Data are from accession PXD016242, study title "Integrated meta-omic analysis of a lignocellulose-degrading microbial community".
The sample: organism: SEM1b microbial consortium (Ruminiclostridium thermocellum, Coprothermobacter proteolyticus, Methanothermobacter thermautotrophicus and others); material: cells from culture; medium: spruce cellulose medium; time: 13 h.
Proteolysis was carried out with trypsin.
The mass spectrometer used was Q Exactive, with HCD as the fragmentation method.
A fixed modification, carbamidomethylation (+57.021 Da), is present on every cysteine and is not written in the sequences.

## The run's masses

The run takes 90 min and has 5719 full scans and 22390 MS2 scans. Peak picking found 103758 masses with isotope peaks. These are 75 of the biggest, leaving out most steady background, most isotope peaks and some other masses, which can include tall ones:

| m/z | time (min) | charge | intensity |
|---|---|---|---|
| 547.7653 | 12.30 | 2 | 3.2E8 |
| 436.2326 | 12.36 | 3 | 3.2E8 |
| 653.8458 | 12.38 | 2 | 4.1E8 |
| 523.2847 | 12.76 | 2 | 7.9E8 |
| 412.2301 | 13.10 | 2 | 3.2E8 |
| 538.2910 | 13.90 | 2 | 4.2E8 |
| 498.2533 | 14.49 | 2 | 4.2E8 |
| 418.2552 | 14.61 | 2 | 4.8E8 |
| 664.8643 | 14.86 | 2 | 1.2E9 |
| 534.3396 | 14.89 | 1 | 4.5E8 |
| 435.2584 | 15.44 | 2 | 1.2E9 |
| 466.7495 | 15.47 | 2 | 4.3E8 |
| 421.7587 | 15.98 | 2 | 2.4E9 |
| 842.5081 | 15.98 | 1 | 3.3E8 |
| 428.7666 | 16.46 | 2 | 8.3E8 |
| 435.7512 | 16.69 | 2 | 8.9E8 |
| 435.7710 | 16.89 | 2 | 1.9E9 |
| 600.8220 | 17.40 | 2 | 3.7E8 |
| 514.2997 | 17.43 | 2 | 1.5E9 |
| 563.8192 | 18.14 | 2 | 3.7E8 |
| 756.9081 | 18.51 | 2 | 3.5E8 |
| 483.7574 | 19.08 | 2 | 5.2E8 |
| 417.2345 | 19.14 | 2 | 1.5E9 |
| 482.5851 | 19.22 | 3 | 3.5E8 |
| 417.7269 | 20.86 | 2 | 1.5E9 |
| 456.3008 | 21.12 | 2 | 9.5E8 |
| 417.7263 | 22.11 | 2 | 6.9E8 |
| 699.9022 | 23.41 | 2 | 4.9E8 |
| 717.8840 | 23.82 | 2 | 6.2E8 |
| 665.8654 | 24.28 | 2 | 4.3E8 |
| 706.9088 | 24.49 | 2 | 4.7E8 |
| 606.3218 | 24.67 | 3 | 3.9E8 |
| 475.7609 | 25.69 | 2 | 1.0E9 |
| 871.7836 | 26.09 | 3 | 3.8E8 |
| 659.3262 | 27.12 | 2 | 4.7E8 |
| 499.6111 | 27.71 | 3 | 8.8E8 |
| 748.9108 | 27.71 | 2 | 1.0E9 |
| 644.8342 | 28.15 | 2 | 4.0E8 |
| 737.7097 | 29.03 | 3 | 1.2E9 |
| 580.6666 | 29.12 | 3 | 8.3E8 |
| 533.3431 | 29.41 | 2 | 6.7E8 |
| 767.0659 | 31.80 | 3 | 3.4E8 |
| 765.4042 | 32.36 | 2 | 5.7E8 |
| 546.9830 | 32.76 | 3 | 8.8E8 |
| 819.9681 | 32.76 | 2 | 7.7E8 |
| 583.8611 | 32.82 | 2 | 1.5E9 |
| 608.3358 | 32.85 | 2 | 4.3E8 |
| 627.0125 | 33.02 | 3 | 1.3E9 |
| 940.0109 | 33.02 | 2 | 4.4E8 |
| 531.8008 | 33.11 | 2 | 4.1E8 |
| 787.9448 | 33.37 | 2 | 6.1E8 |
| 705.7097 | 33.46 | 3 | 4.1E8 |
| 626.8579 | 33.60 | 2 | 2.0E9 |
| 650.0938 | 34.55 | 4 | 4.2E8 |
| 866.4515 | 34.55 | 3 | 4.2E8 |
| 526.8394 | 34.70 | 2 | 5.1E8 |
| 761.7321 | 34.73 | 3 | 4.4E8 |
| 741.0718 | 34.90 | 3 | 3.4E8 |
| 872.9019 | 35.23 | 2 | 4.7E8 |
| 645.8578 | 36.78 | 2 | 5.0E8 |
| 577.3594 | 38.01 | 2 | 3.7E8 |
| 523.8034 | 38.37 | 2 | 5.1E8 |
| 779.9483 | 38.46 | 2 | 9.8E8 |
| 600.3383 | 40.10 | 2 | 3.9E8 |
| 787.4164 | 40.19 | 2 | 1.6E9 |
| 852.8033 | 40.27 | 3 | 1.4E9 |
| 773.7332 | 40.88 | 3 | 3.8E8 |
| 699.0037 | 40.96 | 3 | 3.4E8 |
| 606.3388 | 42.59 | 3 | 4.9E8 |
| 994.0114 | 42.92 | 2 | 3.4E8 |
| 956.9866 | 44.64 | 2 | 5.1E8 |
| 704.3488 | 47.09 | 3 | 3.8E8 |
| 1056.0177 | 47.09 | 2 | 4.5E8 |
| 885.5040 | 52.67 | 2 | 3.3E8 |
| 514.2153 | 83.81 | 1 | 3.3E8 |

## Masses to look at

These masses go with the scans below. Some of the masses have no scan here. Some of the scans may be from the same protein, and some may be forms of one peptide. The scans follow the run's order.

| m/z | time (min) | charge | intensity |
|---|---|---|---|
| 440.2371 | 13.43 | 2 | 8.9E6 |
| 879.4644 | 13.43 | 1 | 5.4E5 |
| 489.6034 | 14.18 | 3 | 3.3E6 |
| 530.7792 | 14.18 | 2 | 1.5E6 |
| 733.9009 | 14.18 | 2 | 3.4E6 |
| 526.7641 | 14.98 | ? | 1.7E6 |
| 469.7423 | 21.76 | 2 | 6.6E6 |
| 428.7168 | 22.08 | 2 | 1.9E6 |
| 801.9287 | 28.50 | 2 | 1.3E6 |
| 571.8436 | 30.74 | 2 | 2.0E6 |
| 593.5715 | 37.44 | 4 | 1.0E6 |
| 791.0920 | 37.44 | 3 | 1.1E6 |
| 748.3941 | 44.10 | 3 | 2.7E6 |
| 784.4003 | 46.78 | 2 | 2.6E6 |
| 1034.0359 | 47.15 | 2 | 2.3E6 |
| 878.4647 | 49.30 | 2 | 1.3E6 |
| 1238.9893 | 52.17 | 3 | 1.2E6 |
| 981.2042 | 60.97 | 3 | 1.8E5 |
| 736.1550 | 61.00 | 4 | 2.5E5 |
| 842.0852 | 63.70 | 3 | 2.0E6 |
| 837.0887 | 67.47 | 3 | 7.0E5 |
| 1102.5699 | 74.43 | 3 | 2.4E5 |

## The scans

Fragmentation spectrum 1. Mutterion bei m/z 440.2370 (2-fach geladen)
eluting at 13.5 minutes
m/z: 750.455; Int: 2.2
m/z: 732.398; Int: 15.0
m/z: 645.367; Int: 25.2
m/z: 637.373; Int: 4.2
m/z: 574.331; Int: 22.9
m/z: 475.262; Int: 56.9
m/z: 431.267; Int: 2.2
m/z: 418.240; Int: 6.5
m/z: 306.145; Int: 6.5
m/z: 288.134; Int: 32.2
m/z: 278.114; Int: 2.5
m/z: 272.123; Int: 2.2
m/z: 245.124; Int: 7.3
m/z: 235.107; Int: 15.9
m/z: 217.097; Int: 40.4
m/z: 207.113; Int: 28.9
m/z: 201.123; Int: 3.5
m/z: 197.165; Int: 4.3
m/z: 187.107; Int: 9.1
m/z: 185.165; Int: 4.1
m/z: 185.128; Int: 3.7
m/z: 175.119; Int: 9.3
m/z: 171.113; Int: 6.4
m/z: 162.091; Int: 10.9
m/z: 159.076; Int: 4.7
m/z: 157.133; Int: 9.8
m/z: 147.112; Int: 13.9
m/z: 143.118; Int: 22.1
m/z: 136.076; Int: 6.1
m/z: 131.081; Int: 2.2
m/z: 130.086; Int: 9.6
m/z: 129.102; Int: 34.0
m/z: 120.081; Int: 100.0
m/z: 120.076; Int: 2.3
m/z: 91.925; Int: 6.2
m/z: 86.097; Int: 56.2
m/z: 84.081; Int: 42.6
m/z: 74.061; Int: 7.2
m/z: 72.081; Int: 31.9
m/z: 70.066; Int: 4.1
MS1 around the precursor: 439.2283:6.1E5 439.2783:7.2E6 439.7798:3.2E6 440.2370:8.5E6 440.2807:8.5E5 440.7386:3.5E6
Fragment matches:
175.119,y1
418.240,y4
475.262,y5
574.331,y6
645.367,y7
732.398,y8
235.107,b2
306.145,b3
245.124,y2-NH3
217.097,b2-H2O
288.134,b3-H2O
207.113,a2
131.081,SA-CO internal
143.118,AV-CO internal
159.076,SA internal
171.113,AV internal
187.107,VS internal
72.081,V immonium
120.081,F immonium
Possible sequences:
1. FSAVGGVSR	99%
Source protein: Peptidase M42 family protein (Cthe_0609, A3DD15, Acetivibrio thermocellus)

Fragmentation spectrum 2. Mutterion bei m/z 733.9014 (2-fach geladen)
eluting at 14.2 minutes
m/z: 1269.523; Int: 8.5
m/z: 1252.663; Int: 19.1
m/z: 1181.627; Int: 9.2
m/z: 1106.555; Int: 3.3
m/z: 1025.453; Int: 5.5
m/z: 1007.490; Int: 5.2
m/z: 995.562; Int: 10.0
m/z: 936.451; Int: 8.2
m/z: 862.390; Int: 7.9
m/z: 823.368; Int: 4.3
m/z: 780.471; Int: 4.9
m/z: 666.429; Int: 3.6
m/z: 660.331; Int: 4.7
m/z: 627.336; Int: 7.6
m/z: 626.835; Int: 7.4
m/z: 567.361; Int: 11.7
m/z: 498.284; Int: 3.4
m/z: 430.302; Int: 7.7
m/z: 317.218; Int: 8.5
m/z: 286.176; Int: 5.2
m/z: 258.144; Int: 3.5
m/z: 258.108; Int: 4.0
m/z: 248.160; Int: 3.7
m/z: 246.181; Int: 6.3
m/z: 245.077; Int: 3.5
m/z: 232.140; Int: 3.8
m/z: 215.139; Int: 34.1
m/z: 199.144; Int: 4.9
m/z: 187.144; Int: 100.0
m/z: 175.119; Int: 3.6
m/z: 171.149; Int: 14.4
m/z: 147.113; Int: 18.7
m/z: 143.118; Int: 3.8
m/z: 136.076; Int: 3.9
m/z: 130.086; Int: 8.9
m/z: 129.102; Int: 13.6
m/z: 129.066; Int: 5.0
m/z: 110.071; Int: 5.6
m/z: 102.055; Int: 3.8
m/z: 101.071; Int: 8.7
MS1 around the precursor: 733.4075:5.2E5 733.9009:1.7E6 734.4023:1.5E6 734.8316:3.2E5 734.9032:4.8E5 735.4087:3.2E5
Fragment matches:
147.113,y1
246.181,y2
317.218,y3
430.302,y4
567.361,y5
666.429,y6
780.471,y7
995.562,y9
498.284,y9^2
1181.627,y11
1252.663,y12
626.835,y12^2
215.139,b2
286.176,b3
129.102,y1-H2O
130.086,y1-NH3
187.144,a2
129.066,AG internal
258.108,AGE internal
101.071,Q immonium
102.055,E immonium
110.071,H immonium
627.336,y12^2 M+1
Possible sequences:
1. TIAGESQNVHLAVK	99%
Source protein: Uncharacterized protein (Cthe_2856, A3DJC6, Acetivibrio thermocellus)

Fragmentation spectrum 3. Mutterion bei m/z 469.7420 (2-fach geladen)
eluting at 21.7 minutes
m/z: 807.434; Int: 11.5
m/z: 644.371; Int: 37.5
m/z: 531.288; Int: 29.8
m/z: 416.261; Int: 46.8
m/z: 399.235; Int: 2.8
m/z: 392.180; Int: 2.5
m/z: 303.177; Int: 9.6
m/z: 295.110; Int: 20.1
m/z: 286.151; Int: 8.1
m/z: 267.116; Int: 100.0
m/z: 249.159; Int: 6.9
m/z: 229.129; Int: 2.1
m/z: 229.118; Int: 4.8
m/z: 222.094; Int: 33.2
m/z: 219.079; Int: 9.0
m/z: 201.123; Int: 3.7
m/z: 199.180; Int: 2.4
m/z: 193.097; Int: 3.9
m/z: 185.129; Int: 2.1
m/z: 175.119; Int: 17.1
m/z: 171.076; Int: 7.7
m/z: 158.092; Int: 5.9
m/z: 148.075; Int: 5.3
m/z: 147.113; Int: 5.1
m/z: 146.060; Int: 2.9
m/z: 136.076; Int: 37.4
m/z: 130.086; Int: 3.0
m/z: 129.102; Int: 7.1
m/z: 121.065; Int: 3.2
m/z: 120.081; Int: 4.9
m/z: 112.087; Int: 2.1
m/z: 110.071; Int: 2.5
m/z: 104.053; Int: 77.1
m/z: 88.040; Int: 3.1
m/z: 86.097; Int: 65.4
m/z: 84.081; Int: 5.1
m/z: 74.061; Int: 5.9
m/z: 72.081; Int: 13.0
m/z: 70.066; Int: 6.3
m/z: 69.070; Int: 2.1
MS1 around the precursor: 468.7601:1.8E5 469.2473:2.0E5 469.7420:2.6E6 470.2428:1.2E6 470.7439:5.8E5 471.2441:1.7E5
Fragment matches:
175.119,y1
303.177,y3
416.261,y4
531.288,y5
644.371,y6
807.434,y7
295.110,b2
158.092,y1-NH3
229.129,y2-NH3
286.151,y3-NH3
399.235,y4-NH3
267.116,a2
201.123,ID-CO internal
229.118,ID internal
392.180,YID internal
86.097,L/I immonium
88.040,D immonium
104.053,M immonium
112.087,R-NH3 immonium
136.076,Y immonium
Possible sequences:
1. MYIDIGAR	99%
Source protein: Peptidase M42 family protein (Cthe_0609, A3DD15, Acetivibrio thermocellus)

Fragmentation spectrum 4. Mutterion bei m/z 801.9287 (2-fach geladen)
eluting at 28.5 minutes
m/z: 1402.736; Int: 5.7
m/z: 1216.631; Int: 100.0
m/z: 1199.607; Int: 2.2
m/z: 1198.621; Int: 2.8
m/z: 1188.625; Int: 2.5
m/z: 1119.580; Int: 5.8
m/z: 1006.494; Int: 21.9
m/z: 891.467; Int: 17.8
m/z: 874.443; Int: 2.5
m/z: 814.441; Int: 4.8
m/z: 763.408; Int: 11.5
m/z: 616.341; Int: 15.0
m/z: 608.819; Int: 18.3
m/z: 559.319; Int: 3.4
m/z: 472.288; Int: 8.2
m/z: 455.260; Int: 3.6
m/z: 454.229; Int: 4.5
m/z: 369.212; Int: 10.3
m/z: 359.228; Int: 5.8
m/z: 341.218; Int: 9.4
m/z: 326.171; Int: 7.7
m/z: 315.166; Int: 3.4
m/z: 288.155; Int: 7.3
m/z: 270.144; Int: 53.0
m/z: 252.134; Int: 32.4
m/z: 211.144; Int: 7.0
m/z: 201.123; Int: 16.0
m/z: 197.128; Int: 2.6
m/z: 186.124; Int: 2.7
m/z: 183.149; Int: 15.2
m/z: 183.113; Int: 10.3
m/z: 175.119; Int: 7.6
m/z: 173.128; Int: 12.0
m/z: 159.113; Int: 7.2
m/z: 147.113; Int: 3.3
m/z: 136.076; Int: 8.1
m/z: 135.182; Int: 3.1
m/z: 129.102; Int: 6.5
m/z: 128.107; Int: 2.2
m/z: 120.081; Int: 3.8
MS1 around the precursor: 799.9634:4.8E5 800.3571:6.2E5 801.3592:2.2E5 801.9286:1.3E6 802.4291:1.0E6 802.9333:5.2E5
Fragment matches:
175.119,y1
1188.625,y11
201.123,b2
315.166,b3
183.113,b2-H2O
173.128,a2
Possible sequences:
1. SINVEEGTTILQAAR with an M+1 precursor	35%
2. INLNEFIQQINEK	5%
3. other	60%
Source protein: Ferredoxin (Cthe_2787, A3DJ57, Acetivibrio thermocellus), if the peptide is right

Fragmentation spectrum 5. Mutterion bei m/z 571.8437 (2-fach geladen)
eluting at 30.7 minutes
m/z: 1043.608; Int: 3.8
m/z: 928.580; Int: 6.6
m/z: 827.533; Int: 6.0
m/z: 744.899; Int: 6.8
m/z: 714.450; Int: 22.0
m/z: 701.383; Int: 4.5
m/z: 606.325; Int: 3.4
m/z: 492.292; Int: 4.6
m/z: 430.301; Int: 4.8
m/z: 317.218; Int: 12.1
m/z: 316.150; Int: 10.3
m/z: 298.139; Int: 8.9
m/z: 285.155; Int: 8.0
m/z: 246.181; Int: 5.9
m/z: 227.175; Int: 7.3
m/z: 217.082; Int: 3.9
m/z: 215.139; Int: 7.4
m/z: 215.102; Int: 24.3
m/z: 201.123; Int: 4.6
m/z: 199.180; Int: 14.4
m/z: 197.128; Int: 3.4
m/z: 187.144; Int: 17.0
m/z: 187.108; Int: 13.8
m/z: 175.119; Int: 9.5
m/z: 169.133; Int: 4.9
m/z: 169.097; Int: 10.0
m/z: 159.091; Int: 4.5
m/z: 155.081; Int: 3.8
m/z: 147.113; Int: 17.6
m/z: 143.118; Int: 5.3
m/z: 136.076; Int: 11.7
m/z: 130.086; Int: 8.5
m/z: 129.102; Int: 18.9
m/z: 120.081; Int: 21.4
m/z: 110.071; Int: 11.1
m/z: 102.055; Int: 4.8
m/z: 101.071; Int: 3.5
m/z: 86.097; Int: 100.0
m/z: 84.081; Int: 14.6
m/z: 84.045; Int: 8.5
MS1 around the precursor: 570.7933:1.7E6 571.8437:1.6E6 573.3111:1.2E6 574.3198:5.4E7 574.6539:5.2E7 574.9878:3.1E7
Fragment matches:
147.113,y1
246.181,y2
317.218,y3
430.301,y4
714.450,y7
827.533,y8
928.580,y9
1043.608,y10
215.102,b2
316.150,b3
129.102,y1-H2O
130.086,y1-NH3
298.139,b3-H2O
187.108,a2
187.144,TL-CO internal
197.128,TL-H2O internal
199.180,LI-CO internal
215.139,TL internal
217.082,DT internal
227.175,LI internal
285.155,LGN internal
84.081,K-NH3 immonium
86.097,L/I immonium
Possible sequences:
1. VDTLGNLIAVK	99%
Source protein: Peptidase M42 family protein (Cthe_0609, A3DD15, Acetivibrio thermocellus)

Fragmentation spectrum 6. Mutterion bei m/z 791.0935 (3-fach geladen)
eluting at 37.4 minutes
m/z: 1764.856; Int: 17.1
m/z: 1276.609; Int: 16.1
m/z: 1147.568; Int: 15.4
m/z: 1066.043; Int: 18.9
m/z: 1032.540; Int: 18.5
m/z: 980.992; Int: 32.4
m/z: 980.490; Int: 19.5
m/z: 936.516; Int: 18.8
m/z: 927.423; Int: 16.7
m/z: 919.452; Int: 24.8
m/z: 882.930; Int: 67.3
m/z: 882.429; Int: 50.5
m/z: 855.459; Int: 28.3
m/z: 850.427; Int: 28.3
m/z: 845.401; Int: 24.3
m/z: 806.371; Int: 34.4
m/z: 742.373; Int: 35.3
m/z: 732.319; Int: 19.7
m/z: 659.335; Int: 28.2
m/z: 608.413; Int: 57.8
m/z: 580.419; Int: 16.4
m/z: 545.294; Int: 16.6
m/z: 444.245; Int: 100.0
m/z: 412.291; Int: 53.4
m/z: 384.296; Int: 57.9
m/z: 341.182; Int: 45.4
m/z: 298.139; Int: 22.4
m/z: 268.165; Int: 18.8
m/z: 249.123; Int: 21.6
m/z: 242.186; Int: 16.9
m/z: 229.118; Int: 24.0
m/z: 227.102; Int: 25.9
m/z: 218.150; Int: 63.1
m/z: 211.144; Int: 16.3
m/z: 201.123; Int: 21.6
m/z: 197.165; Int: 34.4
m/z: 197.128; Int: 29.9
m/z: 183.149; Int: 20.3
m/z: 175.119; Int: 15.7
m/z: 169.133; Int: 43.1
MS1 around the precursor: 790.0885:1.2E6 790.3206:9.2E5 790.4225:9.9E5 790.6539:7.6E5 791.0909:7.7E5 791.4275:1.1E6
Fragment matches:
218.150,y2
444.245,y4
545.294,y5
659.335,y6
806.371,y7
919.452,y8
1032.540,y9
1147.568,y10
1276.609,y11
882.429,y15^2
980.490,y17^2
242.186,b2
412.291,b4
608.413,b6
201.123,y2-NH3
742.373,y7-CH4SO
855.459,y8-CH4SO
850.427,y15-CH4SO^2
384.296,a4
580.419,a6
169.133,PV-CO internal
183.149,LP-CO internal
197.128,PV internal
211.144,LP internal
227.102,PE internal
229.118,DL internal
268.165,GLP internal
298.139,PEA internal
341.182,PDK internal
732.319,PDKFED internal
882.930,y15^2 M+1
980.992,y17^2 M+1
Possible sequences:
1. KLGLPVPDKFEDLLM[Oxidation]NTPEAK	99%
Source protein: Uncharacterized protein (Cthe_2856, A3DJC6, Acetivibrio thermocellus)

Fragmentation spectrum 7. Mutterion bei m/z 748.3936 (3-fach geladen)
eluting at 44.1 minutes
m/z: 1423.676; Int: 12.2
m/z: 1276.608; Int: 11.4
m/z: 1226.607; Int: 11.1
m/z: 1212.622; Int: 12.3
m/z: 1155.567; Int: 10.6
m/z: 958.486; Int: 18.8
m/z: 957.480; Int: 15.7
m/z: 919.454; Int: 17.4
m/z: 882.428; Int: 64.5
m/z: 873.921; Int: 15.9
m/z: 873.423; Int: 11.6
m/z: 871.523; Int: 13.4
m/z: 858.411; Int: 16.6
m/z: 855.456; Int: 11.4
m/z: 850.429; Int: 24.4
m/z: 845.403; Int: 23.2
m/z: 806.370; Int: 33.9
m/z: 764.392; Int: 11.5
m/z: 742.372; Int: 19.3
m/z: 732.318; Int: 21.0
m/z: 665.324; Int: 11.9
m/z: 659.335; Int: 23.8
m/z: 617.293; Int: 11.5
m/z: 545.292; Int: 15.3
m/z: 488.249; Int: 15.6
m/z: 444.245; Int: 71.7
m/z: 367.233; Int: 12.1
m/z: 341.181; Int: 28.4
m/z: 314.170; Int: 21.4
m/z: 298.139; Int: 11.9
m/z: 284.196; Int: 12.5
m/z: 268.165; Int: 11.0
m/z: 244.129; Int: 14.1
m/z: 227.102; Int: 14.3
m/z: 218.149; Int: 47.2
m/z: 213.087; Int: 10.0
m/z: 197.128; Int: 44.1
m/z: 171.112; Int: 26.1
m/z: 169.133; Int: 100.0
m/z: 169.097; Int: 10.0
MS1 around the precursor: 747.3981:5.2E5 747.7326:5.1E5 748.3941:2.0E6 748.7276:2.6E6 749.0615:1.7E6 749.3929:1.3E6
Against scan 6, the neutral mass is about 128.10 Da lighter. The peaks in common include that scan's y2, y4, y5, y6, y7, y8, y11 and y15^2. Moved by the same mass: that scan's b4 to 284.196 (b3 here).
Fragment matches:
218.149,y2
444.245,y4
545.292,y5
659.335,y6
806.370,y7
919.454,y8
1276.608,y11
1423.676,y12
882.428,y15^2
171.112,b2
284.196,b3
742.372,y7-CH4SO
855.456,y8-CH4SO
850.429,y15-CH4SO^2
873.423,y15-H2O^2
873.921,y15-NH3^2
169.133,PV-CO internal
197.128,PV internal
213.087,PD internal
227.102,PE internal
244.129,DK internal
268.165,GLP internal
298.139,PEA internal
341.181,PDK internal
367.233,GLPV internal
488.249,PDKF internal
617.293,PDKFE internal
732.318,PDKFED internal
Possible sequences:
1. LGLPVPDKFEDLLM[Oxidation]NTPEAK	99%
Source protein: Uncharacterized protein (Cthe_2856, A3DJC6, Acetivibrio thermocellus)

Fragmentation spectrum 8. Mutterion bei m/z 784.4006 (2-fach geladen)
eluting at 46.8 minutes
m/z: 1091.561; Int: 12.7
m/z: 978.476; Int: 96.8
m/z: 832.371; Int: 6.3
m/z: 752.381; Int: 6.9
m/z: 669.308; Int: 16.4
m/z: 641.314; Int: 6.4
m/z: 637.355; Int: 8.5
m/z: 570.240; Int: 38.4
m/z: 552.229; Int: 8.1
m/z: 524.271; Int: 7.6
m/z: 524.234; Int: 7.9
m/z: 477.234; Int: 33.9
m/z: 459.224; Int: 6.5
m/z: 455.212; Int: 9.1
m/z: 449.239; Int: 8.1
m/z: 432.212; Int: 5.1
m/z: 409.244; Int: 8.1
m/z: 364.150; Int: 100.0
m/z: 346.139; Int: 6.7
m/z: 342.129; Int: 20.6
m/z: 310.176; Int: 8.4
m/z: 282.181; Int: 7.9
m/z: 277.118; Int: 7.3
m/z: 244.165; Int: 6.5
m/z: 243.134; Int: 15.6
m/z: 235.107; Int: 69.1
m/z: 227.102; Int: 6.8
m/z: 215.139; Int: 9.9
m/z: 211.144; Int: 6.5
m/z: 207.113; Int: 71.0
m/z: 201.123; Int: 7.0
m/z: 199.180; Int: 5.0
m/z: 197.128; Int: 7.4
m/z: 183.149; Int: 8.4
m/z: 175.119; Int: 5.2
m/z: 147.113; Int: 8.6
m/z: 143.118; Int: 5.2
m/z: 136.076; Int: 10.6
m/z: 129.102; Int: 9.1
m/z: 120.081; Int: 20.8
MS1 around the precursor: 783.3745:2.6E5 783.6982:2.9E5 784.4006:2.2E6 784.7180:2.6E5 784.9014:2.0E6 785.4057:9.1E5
Fragment matches:
147.113,y1
310.176,y2
409.244,y3
524.271,y4
637.355,y5
752.381,y6
978.476,y8
1091.561,y9
235.107,b2
364.150,b3
477.234,b4
129.102,y1-H2O
432.212,y7-H2O^2
346.139,b3-H2O
459.224,b4-H2O
207.113,a2
449.239,a4
183.149,IP-CO internal
211.144,IP internal
215.139,EL-CO internal
227.102,PE internal
243.134,EL internal
277.118,FE internal
342.129,PED internal
455.212,IPED internal
570.240,PEDLD internal
669.308,PEDLDV internal
120.081,F immonium
136.076,Y immonium
Possible sequences:
1. SFELIPEDLDVYK	99%
Source protein: Uncharacterized protein (Cthe_2856, A3DJC6, Acetivibrio thermocellus)

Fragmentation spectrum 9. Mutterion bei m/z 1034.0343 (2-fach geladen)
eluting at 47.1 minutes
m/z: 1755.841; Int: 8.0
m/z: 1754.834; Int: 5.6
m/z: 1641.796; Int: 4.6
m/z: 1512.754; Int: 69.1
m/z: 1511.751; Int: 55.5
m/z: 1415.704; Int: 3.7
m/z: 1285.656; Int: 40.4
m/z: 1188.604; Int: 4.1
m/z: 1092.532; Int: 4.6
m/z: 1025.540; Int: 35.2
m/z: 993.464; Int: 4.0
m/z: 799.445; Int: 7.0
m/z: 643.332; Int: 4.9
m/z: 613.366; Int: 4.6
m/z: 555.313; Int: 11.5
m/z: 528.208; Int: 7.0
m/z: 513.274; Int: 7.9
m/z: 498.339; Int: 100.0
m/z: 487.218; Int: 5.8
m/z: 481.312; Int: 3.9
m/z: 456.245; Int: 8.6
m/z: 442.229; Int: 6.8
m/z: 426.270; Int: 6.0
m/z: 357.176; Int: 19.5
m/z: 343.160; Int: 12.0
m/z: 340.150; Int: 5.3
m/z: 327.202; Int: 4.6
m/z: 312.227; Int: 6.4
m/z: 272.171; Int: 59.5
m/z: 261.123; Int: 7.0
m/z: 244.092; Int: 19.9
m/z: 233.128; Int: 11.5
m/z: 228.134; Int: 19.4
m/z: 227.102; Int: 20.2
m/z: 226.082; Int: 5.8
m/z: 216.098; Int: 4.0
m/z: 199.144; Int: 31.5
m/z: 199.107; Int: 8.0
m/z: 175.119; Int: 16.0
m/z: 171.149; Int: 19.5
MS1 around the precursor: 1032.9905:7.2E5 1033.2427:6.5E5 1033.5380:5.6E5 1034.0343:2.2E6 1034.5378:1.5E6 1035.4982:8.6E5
Fragment matches:
175.119,y1
498.339,y4
613.366,y5
799.445,y6
1025.540,y8
513.274,y8^2
1188.604,y9
1285.656,y10
643.332,y10^2
1511.751,y12
1754.834,y14
199.144,b2
312.227,b3
426.270,b4
555.313,b5
481.312,y4-NH3
171.149,a2
199.107,EP-CO internal
216.098,NE-CO internal
226.082,NE-H2O internal
227.102,EP internal
228.134,IN internal
233.128,PY-CO internal
244.092,NE internal
261.123,PY internal
327.202,VIN internal
357.176,INE internal
456.245,VINE internal
487.218,PEPY internal
528.208,PEWD internal
1512.754,y12 M+1
1755.841,y14 M+1
Possible sequences:
1. VVINEPEPYPEWDPLLR with an M+1 precursor	99%
Source protein: Uncharacterized protein (Cthe_2856, A3DJC6, Acetivibrio thermocellus)

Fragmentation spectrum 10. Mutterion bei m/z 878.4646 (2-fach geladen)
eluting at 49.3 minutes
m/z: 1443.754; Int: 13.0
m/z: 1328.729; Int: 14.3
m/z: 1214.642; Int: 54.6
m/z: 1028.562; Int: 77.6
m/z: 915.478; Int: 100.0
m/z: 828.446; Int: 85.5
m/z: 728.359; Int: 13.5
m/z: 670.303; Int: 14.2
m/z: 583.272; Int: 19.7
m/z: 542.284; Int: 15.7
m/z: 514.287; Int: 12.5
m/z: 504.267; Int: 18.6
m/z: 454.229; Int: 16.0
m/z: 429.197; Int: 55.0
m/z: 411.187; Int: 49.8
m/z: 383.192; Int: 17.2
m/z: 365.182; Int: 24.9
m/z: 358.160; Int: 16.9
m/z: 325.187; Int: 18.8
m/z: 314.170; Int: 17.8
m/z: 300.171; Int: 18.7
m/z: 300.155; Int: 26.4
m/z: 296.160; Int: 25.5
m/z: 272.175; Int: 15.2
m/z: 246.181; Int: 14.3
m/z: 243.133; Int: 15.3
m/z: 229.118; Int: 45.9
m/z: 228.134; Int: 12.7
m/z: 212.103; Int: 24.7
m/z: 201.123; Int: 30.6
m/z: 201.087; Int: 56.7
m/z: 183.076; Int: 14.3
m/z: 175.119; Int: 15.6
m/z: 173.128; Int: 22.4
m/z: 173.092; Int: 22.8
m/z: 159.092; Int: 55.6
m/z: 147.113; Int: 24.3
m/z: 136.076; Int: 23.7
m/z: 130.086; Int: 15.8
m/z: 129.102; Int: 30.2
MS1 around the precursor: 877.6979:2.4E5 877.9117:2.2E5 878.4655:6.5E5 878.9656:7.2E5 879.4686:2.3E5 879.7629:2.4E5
Fragment matches:
147.113,y1
246.181,y2
504.267,y4
828.446,y7
915.478,y8
1028.562,y9
1214.642,y10
201.087,b2
314.170,b3
429.197,b4
542.284,b5
728.359,b6
129.102,y1-H2O
130.086,y1-NH3
183.076,b2-H2O
296.160,b3-H2O
411.187,b4-H2O
173.092,a2
514.287,a5
173.128,LS-CO internal
201.123,LS internal
212.103,PN internal
228.134,NL internal
229.118,LD internal
243.133,LE internal
272.175,LW-CO internal
300.155,ALD internal
300.171,LW internal
325.187,PNL internal
358.160,EEV internal
454.229,PNLE internal
583.272,PNLEE internal
159.092,W immonium
Possible sequences:
1. EALDLWLSPNLEEVK	99%
Source protein: Uncharacterized protein (Cthe_2856, A3DJC6, Acetivibrio thermocellus)

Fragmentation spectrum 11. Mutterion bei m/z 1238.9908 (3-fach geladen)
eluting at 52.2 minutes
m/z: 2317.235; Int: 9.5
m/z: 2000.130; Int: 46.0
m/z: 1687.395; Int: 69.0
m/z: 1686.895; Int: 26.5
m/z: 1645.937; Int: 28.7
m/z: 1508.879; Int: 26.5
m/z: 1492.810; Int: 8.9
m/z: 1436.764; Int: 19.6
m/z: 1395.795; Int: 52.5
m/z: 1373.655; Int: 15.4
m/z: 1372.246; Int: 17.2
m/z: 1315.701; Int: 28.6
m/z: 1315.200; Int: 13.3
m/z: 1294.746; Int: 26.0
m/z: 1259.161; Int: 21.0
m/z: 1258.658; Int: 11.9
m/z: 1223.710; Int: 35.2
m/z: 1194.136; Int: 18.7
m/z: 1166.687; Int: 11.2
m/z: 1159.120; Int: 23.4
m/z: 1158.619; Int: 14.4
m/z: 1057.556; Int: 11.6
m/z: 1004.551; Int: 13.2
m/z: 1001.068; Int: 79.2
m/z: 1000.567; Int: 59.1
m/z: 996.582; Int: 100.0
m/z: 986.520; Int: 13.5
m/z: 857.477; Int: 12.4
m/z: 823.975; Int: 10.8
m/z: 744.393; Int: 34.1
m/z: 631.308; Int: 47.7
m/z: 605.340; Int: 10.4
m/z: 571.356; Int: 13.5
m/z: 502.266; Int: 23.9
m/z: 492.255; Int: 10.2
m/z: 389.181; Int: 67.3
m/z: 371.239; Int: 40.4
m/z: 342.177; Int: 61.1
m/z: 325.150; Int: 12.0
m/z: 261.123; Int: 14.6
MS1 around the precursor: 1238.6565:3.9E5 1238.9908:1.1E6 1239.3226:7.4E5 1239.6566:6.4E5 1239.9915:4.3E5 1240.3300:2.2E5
Fragment matches:
371.239,y3
571.356,y5
996.582,y10
1166.687,y12
1223.710,y13
1294.746,y14
1395.795,y15
1508.879,y16
1645.937,y17
2000.130,y21
1000.567,y21^2
1158.619,y25^2
1194.136,y26^2
1258.658,y27^2
1315.200,y28^2
1492.810,y31^2
1686.895,y34^2
342.177,b3
325.150,b3-NH3
261.123,PY internal
389.181,PYQ internal
492.255,PGSIH internal
502.266,IPYQ internal
605.340,PGSIHL internal
631.308,PYQLE internal
744.393,PYQLEI internal
1001.068,y21^2 M+1
1159.120,y25^2 M+1
1259.161,y27^2 M+1
1315.701,y28^2 M+1
1687.395,y34^2 M+1
Possible sequences:
1. NNIPYQLEILEAGGSDPGSIHLTAGGIPSGAISIPVR with an M+1 precursor	90%
Source protein: Peptidase M42 family protein (Cthe_0609, A3DD15, Acetivibrio thermocellus)

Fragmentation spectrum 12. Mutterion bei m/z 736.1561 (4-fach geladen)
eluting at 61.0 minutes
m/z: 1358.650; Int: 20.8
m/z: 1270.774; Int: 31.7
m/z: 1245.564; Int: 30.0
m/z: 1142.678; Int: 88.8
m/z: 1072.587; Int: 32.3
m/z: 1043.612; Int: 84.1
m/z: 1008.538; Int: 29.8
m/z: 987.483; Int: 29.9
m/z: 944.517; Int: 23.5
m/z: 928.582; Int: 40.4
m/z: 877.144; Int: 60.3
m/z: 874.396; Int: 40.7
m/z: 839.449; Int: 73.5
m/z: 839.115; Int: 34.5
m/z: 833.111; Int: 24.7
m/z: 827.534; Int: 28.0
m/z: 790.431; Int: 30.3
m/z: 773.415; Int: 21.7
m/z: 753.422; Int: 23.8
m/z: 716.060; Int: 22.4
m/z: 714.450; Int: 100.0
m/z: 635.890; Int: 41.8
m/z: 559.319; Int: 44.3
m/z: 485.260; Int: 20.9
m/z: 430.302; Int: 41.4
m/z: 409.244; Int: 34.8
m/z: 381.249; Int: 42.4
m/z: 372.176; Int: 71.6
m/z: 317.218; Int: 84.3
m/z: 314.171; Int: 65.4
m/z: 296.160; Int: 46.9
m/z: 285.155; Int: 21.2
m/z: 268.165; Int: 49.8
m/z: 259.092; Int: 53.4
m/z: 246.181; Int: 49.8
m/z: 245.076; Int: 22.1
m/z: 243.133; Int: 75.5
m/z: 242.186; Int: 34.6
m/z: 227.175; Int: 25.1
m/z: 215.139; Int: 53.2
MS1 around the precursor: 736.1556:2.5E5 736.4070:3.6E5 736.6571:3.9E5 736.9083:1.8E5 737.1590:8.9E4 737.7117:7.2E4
Against scan 5, this peptide measures about 1798.92 Da heavier. Recurring here: scan 5's y2, y3, y4, y7, y8, y9 and y10.
Fragment matches:
246.181,y2
317.218,y3
430.302,y4
714.450,y7
827.534,y8
928.582,y9
1043.612,y10
1142.678,y11
1270.774,y12
635.890,y12^2
1008.538,y18^2
1072.587,y19^2
839.115,y22^3
314.171,b3
296.160,b3-H2O
409.244,b4-H2O
215.139,TL internal
227.175,II internal
242.186,IK internal
243.133,IE internal
245.076,DE internal
259.092,EE internal
285.155,LGN internal
372.176,IEE internal
485.260,IIEE internal
839.449,y22^3 M+1
Possible sequences:
1. EAIIEEIKECVDEIKVDTLGNLIAVK	90%
Source protein: Peptidase M42 family protein (Cthe_0609, A3DD15, Acetivibrio thermocellus)

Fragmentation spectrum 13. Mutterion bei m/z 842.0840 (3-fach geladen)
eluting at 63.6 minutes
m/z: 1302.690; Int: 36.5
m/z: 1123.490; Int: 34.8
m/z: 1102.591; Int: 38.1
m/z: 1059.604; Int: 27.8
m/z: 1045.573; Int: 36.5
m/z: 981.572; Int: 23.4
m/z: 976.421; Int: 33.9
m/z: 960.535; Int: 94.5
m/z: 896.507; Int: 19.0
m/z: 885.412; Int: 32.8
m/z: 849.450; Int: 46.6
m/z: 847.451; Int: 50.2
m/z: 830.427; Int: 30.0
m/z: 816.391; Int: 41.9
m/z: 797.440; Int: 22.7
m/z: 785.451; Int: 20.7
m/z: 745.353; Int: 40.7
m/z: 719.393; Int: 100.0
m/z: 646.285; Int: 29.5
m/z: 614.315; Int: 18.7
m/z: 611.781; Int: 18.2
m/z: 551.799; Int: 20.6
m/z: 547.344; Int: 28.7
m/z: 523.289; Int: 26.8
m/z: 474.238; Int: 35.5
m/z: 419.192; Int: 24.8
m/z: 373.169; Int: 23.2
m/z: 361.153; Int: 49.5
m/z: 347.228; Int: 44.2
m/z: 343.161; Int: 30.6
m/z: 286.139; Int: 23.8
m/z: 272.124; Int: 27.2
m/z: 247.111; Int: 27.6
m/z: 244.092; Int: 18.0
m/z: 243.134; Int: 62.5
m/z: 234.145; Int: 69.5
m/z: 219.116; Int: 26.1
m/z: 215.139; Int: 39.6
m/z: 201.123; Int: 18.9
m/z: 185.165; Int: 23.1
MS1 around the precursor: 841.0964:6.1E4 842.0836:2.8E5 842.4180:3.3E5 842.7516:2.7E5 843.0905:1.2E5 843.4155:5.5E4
Fragment matches:
234.145,y2
347.228,y3
547.344,y5
719.393,y7
847.451,y8
960.535,y9
1059.604,y10
1302.690,y13
247.111,b2
361.153,b3
474.238,b4
646.285,b6
745.353,b7
816.391,b8
976.421,b9
1123.490,b10
215.139,y4-NH3^2
830.427,y8-NH3
219.116,a2
201.123,TV internal
244.092,GDA internal
272.124,GDV internal
286.139,IGD internal
343.161,GDVA internal
373.169,GDTV internal
419.192,FVGD internal
Possible sequences:
1. M[Oxidation]VNIGDVACFVGDAVLQGDTVISK	99%
Source protein: Peptidase M42 family protein (Cthe_0609, A3DD15, Acetivibrio thermocellus)

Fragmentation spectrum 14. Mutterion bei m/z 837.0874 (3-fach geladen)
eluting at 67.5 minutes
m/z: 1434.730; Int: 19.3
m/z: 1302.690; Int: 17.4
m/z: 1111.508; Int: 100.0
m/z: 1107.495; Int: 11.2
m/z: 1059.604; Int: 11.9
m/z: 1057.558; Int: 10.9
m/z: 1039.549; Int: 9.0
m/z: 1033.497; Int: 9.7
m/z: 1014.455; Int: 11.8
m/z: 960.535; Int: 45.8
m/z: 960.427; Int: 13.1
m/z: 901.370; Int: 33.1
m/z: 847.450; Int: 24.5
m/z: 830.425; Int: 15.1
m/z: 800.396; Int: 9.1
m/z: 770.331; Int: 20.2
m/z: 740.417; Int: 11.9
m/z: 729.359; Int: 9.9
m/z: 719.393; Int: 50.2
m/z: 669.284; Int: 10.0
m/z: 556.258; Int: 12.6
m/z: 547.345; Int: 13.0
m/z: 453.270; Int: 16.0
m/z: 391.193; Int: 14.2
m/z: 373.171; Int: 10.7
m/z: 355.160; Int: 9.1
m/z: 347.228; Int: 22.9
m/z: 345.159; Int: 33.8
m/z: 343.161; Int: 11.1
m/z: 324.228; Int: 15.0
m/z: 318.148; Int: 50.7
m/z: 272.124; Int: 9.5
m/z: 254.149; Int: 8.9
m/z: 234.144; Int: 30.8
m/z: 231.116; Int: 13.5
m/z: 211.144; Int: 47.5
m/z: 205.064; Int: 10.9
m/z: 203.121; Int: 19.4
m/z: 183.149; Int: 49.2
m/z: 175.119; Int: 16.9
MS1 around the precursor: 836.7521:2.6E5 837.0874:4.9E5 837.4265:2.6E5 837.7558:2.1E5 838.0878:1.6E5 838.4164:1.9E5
Fragment matches:
234.144,y2
347.228,y3
547.345,y5
719.393,y7
847.450,y8
960.535,y9
1059.604,y10
1302.690,y13
231.116,b2
345.159,b3
729.359,b7
800.396,b8
960.427,b9
1107.495,b10
830.425,y8-NH3
203.121,a2
272.124,GDV internal
343.161,GDVA internal
373.171,GDTV internal
Possible sequences:
1. MVNIGDVACFVGDAVLQGDTVISK with an M+1 precursor	99%
Source protein: Peptidase M42 family protein (Cthe_0609, A3DD15, Acetivibrio thermocellus)

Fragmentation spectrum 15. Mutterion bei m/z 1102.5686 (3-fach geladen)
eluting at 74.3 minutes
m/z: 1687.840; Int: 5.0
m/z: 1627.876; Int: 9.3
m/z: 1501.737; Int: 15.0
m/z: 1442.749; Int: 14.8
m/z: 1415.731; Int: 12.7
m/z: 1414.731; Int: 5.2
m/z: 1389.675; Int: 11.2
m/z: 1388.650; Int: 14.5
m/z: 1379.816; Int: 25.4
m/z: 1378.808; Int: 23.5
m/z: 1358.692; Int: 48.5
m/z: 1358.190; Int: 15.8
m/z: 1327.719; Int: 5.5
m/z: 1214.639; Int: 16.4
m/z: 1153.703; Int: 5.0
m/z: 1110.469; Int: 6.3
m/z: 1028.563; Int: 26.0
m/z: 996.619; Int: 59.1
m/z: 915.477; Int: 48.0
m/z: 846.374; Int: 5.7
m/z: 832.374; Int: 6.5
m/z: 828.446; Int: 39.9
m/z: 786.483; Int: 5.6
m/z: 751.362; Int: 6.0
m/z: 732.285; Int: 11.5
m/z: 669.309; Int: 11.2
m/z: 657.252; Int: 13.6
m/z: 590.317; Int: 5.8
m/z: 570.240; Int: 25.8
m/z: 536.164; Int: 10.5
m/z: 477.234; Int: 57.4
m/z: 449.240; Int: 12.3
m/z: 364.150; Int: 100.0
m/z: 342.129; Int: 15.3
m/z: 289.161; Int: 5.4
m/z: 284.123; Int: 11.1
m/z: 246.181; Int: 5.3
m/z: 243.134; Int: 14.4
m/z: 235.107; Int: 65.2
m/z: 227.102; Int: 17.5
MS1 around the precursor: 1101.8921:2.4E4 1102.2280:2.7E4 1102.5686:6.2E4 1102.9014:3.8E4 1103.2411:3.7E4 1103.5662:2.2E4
Fragment matches:
246.181,y2
828.446,y7
915.477,y8
1028.563,y9
1214.639,y10
1327.719,y11
1442.749,y12
1358.190,y23^2
1414.731,y24^2
235.107,b2
364.150,b3
477.234,b4
590.317,b5
449.240,y8-H2O^2
227.102,PE internal
243.134,EL internal
342.129,PED internal
570.240,PEDLD internal
669.309,PEDLDV internal
1358.692,y23^2 M+1
Possible sequences:
1. SFELIPEDLDVYKEALDLWLSPNLEEVK with an M+1 precursor	90%
Source protein: Uncharacterized protein (Cthe_2856, A3DJC6, Acetivibrio thermocellus)

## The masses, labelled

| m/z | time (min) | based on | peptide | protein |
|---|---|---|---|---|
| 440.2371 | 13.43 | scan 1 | FSAVGGVSR | Peptidase M42 family protein (A3DD15) |
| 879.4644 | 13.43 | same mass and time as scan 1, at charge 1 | FSAVGGVSR | Peptidase M42 family protein (A3DD15) |
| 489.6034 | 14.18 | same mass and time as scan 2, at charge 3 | TIAGESQNVHLAVK | Uncharacterized protein (A3DJC6) |
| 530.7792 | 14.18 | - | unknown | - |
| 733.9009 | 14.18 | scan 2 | TIAGESQNVHLAVK | Uncharacterized protein (A3DJC6) |
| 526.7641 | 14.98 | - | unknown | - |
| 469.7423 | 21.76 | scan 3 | MYIDIGAR | Peptidase M42 family protein (A3DD15) |
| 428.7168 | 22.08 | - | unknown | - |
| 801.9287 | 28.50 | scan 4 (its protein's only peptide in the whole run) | SINVEEGTTILQAAR with an M+1 precursor (only a guess) | Ferredoxin (A3DJ57), if the peptide is right (rests on one peptide) |
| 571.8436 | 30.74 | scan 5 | VDTLGNLIAVK | Peptidase M42 family protein (A3DD15) |
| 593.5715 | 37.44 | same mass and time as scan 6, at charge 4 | KLGLPVPDKFEDLLM[Oxidation]NTPEAK | Uncharacterized protein (A3DJC6) |
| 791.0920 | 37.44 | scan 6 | KLGLPVPDKFEDLLM[Oxidation]NTPEAK | Uncharacterized protein (A3DJC6) |
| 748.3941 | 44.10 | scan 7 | LGLPVPDKFEDLLM[Oxidation]NTPEAK | Uncharacterized protein (A3DJC6) |
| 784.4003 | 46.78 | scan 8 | SFELIPEDLDVYK | Uncharacterized protein (A3DJC6) |
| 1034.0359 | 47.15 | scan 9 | VVINEPEPYPEWDPLLR with an M+1 precursor | Uncharacterized protein (A3DJC6) |
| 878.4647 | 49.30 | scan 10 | EALDLWLSPNLEEVK | Uncharacterized protein (A3DJC6) |
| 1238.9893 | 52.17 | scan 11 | NNIPYQLEILEAGGSDPGSIHLTAGGIPSGAISIPVR with an M+1 precursor | Peptidase M42 family protein (A3DD15) |
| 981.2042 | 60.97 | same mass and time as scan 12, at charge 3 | EAIIEEIKECVDEIKVDTLGNLIAVK | Peptidase M42 family protein (A3DD15) |
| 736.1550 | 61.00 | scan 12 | EAIIEEIKECVDEIKVDTLGNLIAVK | Peptidase M42 family protein (A3DD15) |
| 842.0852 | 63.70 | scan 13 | M[Oxidation]VNIGDVACFVGDAVLQGDTVISK | Peptidase M42 family protein (A3DD15) |
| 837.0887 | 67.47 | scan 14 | MVNIGDVACFVGDAVLQGDTVISK with an M+1 precursor | Peptidase M42 family protein (A3DD15) |
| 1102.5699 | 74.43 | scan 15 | SFELIPEDLDVYKEALDLWLSPNLEEVK with an M+1 precursor | Uncharacterized protein (A3DJC6) |

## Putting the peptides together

- Scans 1, 3, 5, 11, 12, 13 and 14: 6 peptides of Peptidase M42 family protein (Cthe_0609, A3DD15, Acetivibrio thermocellus). These scans cover residues 23-48, 79-87, 122-129, 137-160 and 263-299 of its 325 residues.
- Scans 2, 6, 7, 8, 9, 10 and 15: 7 peptides of Uncharacterized protein (Cthe_2856, A3DJC6, Acetivibrio thermocellus). These scans cover residues 22-35, 44-71 and 115-152 of its 175 residues.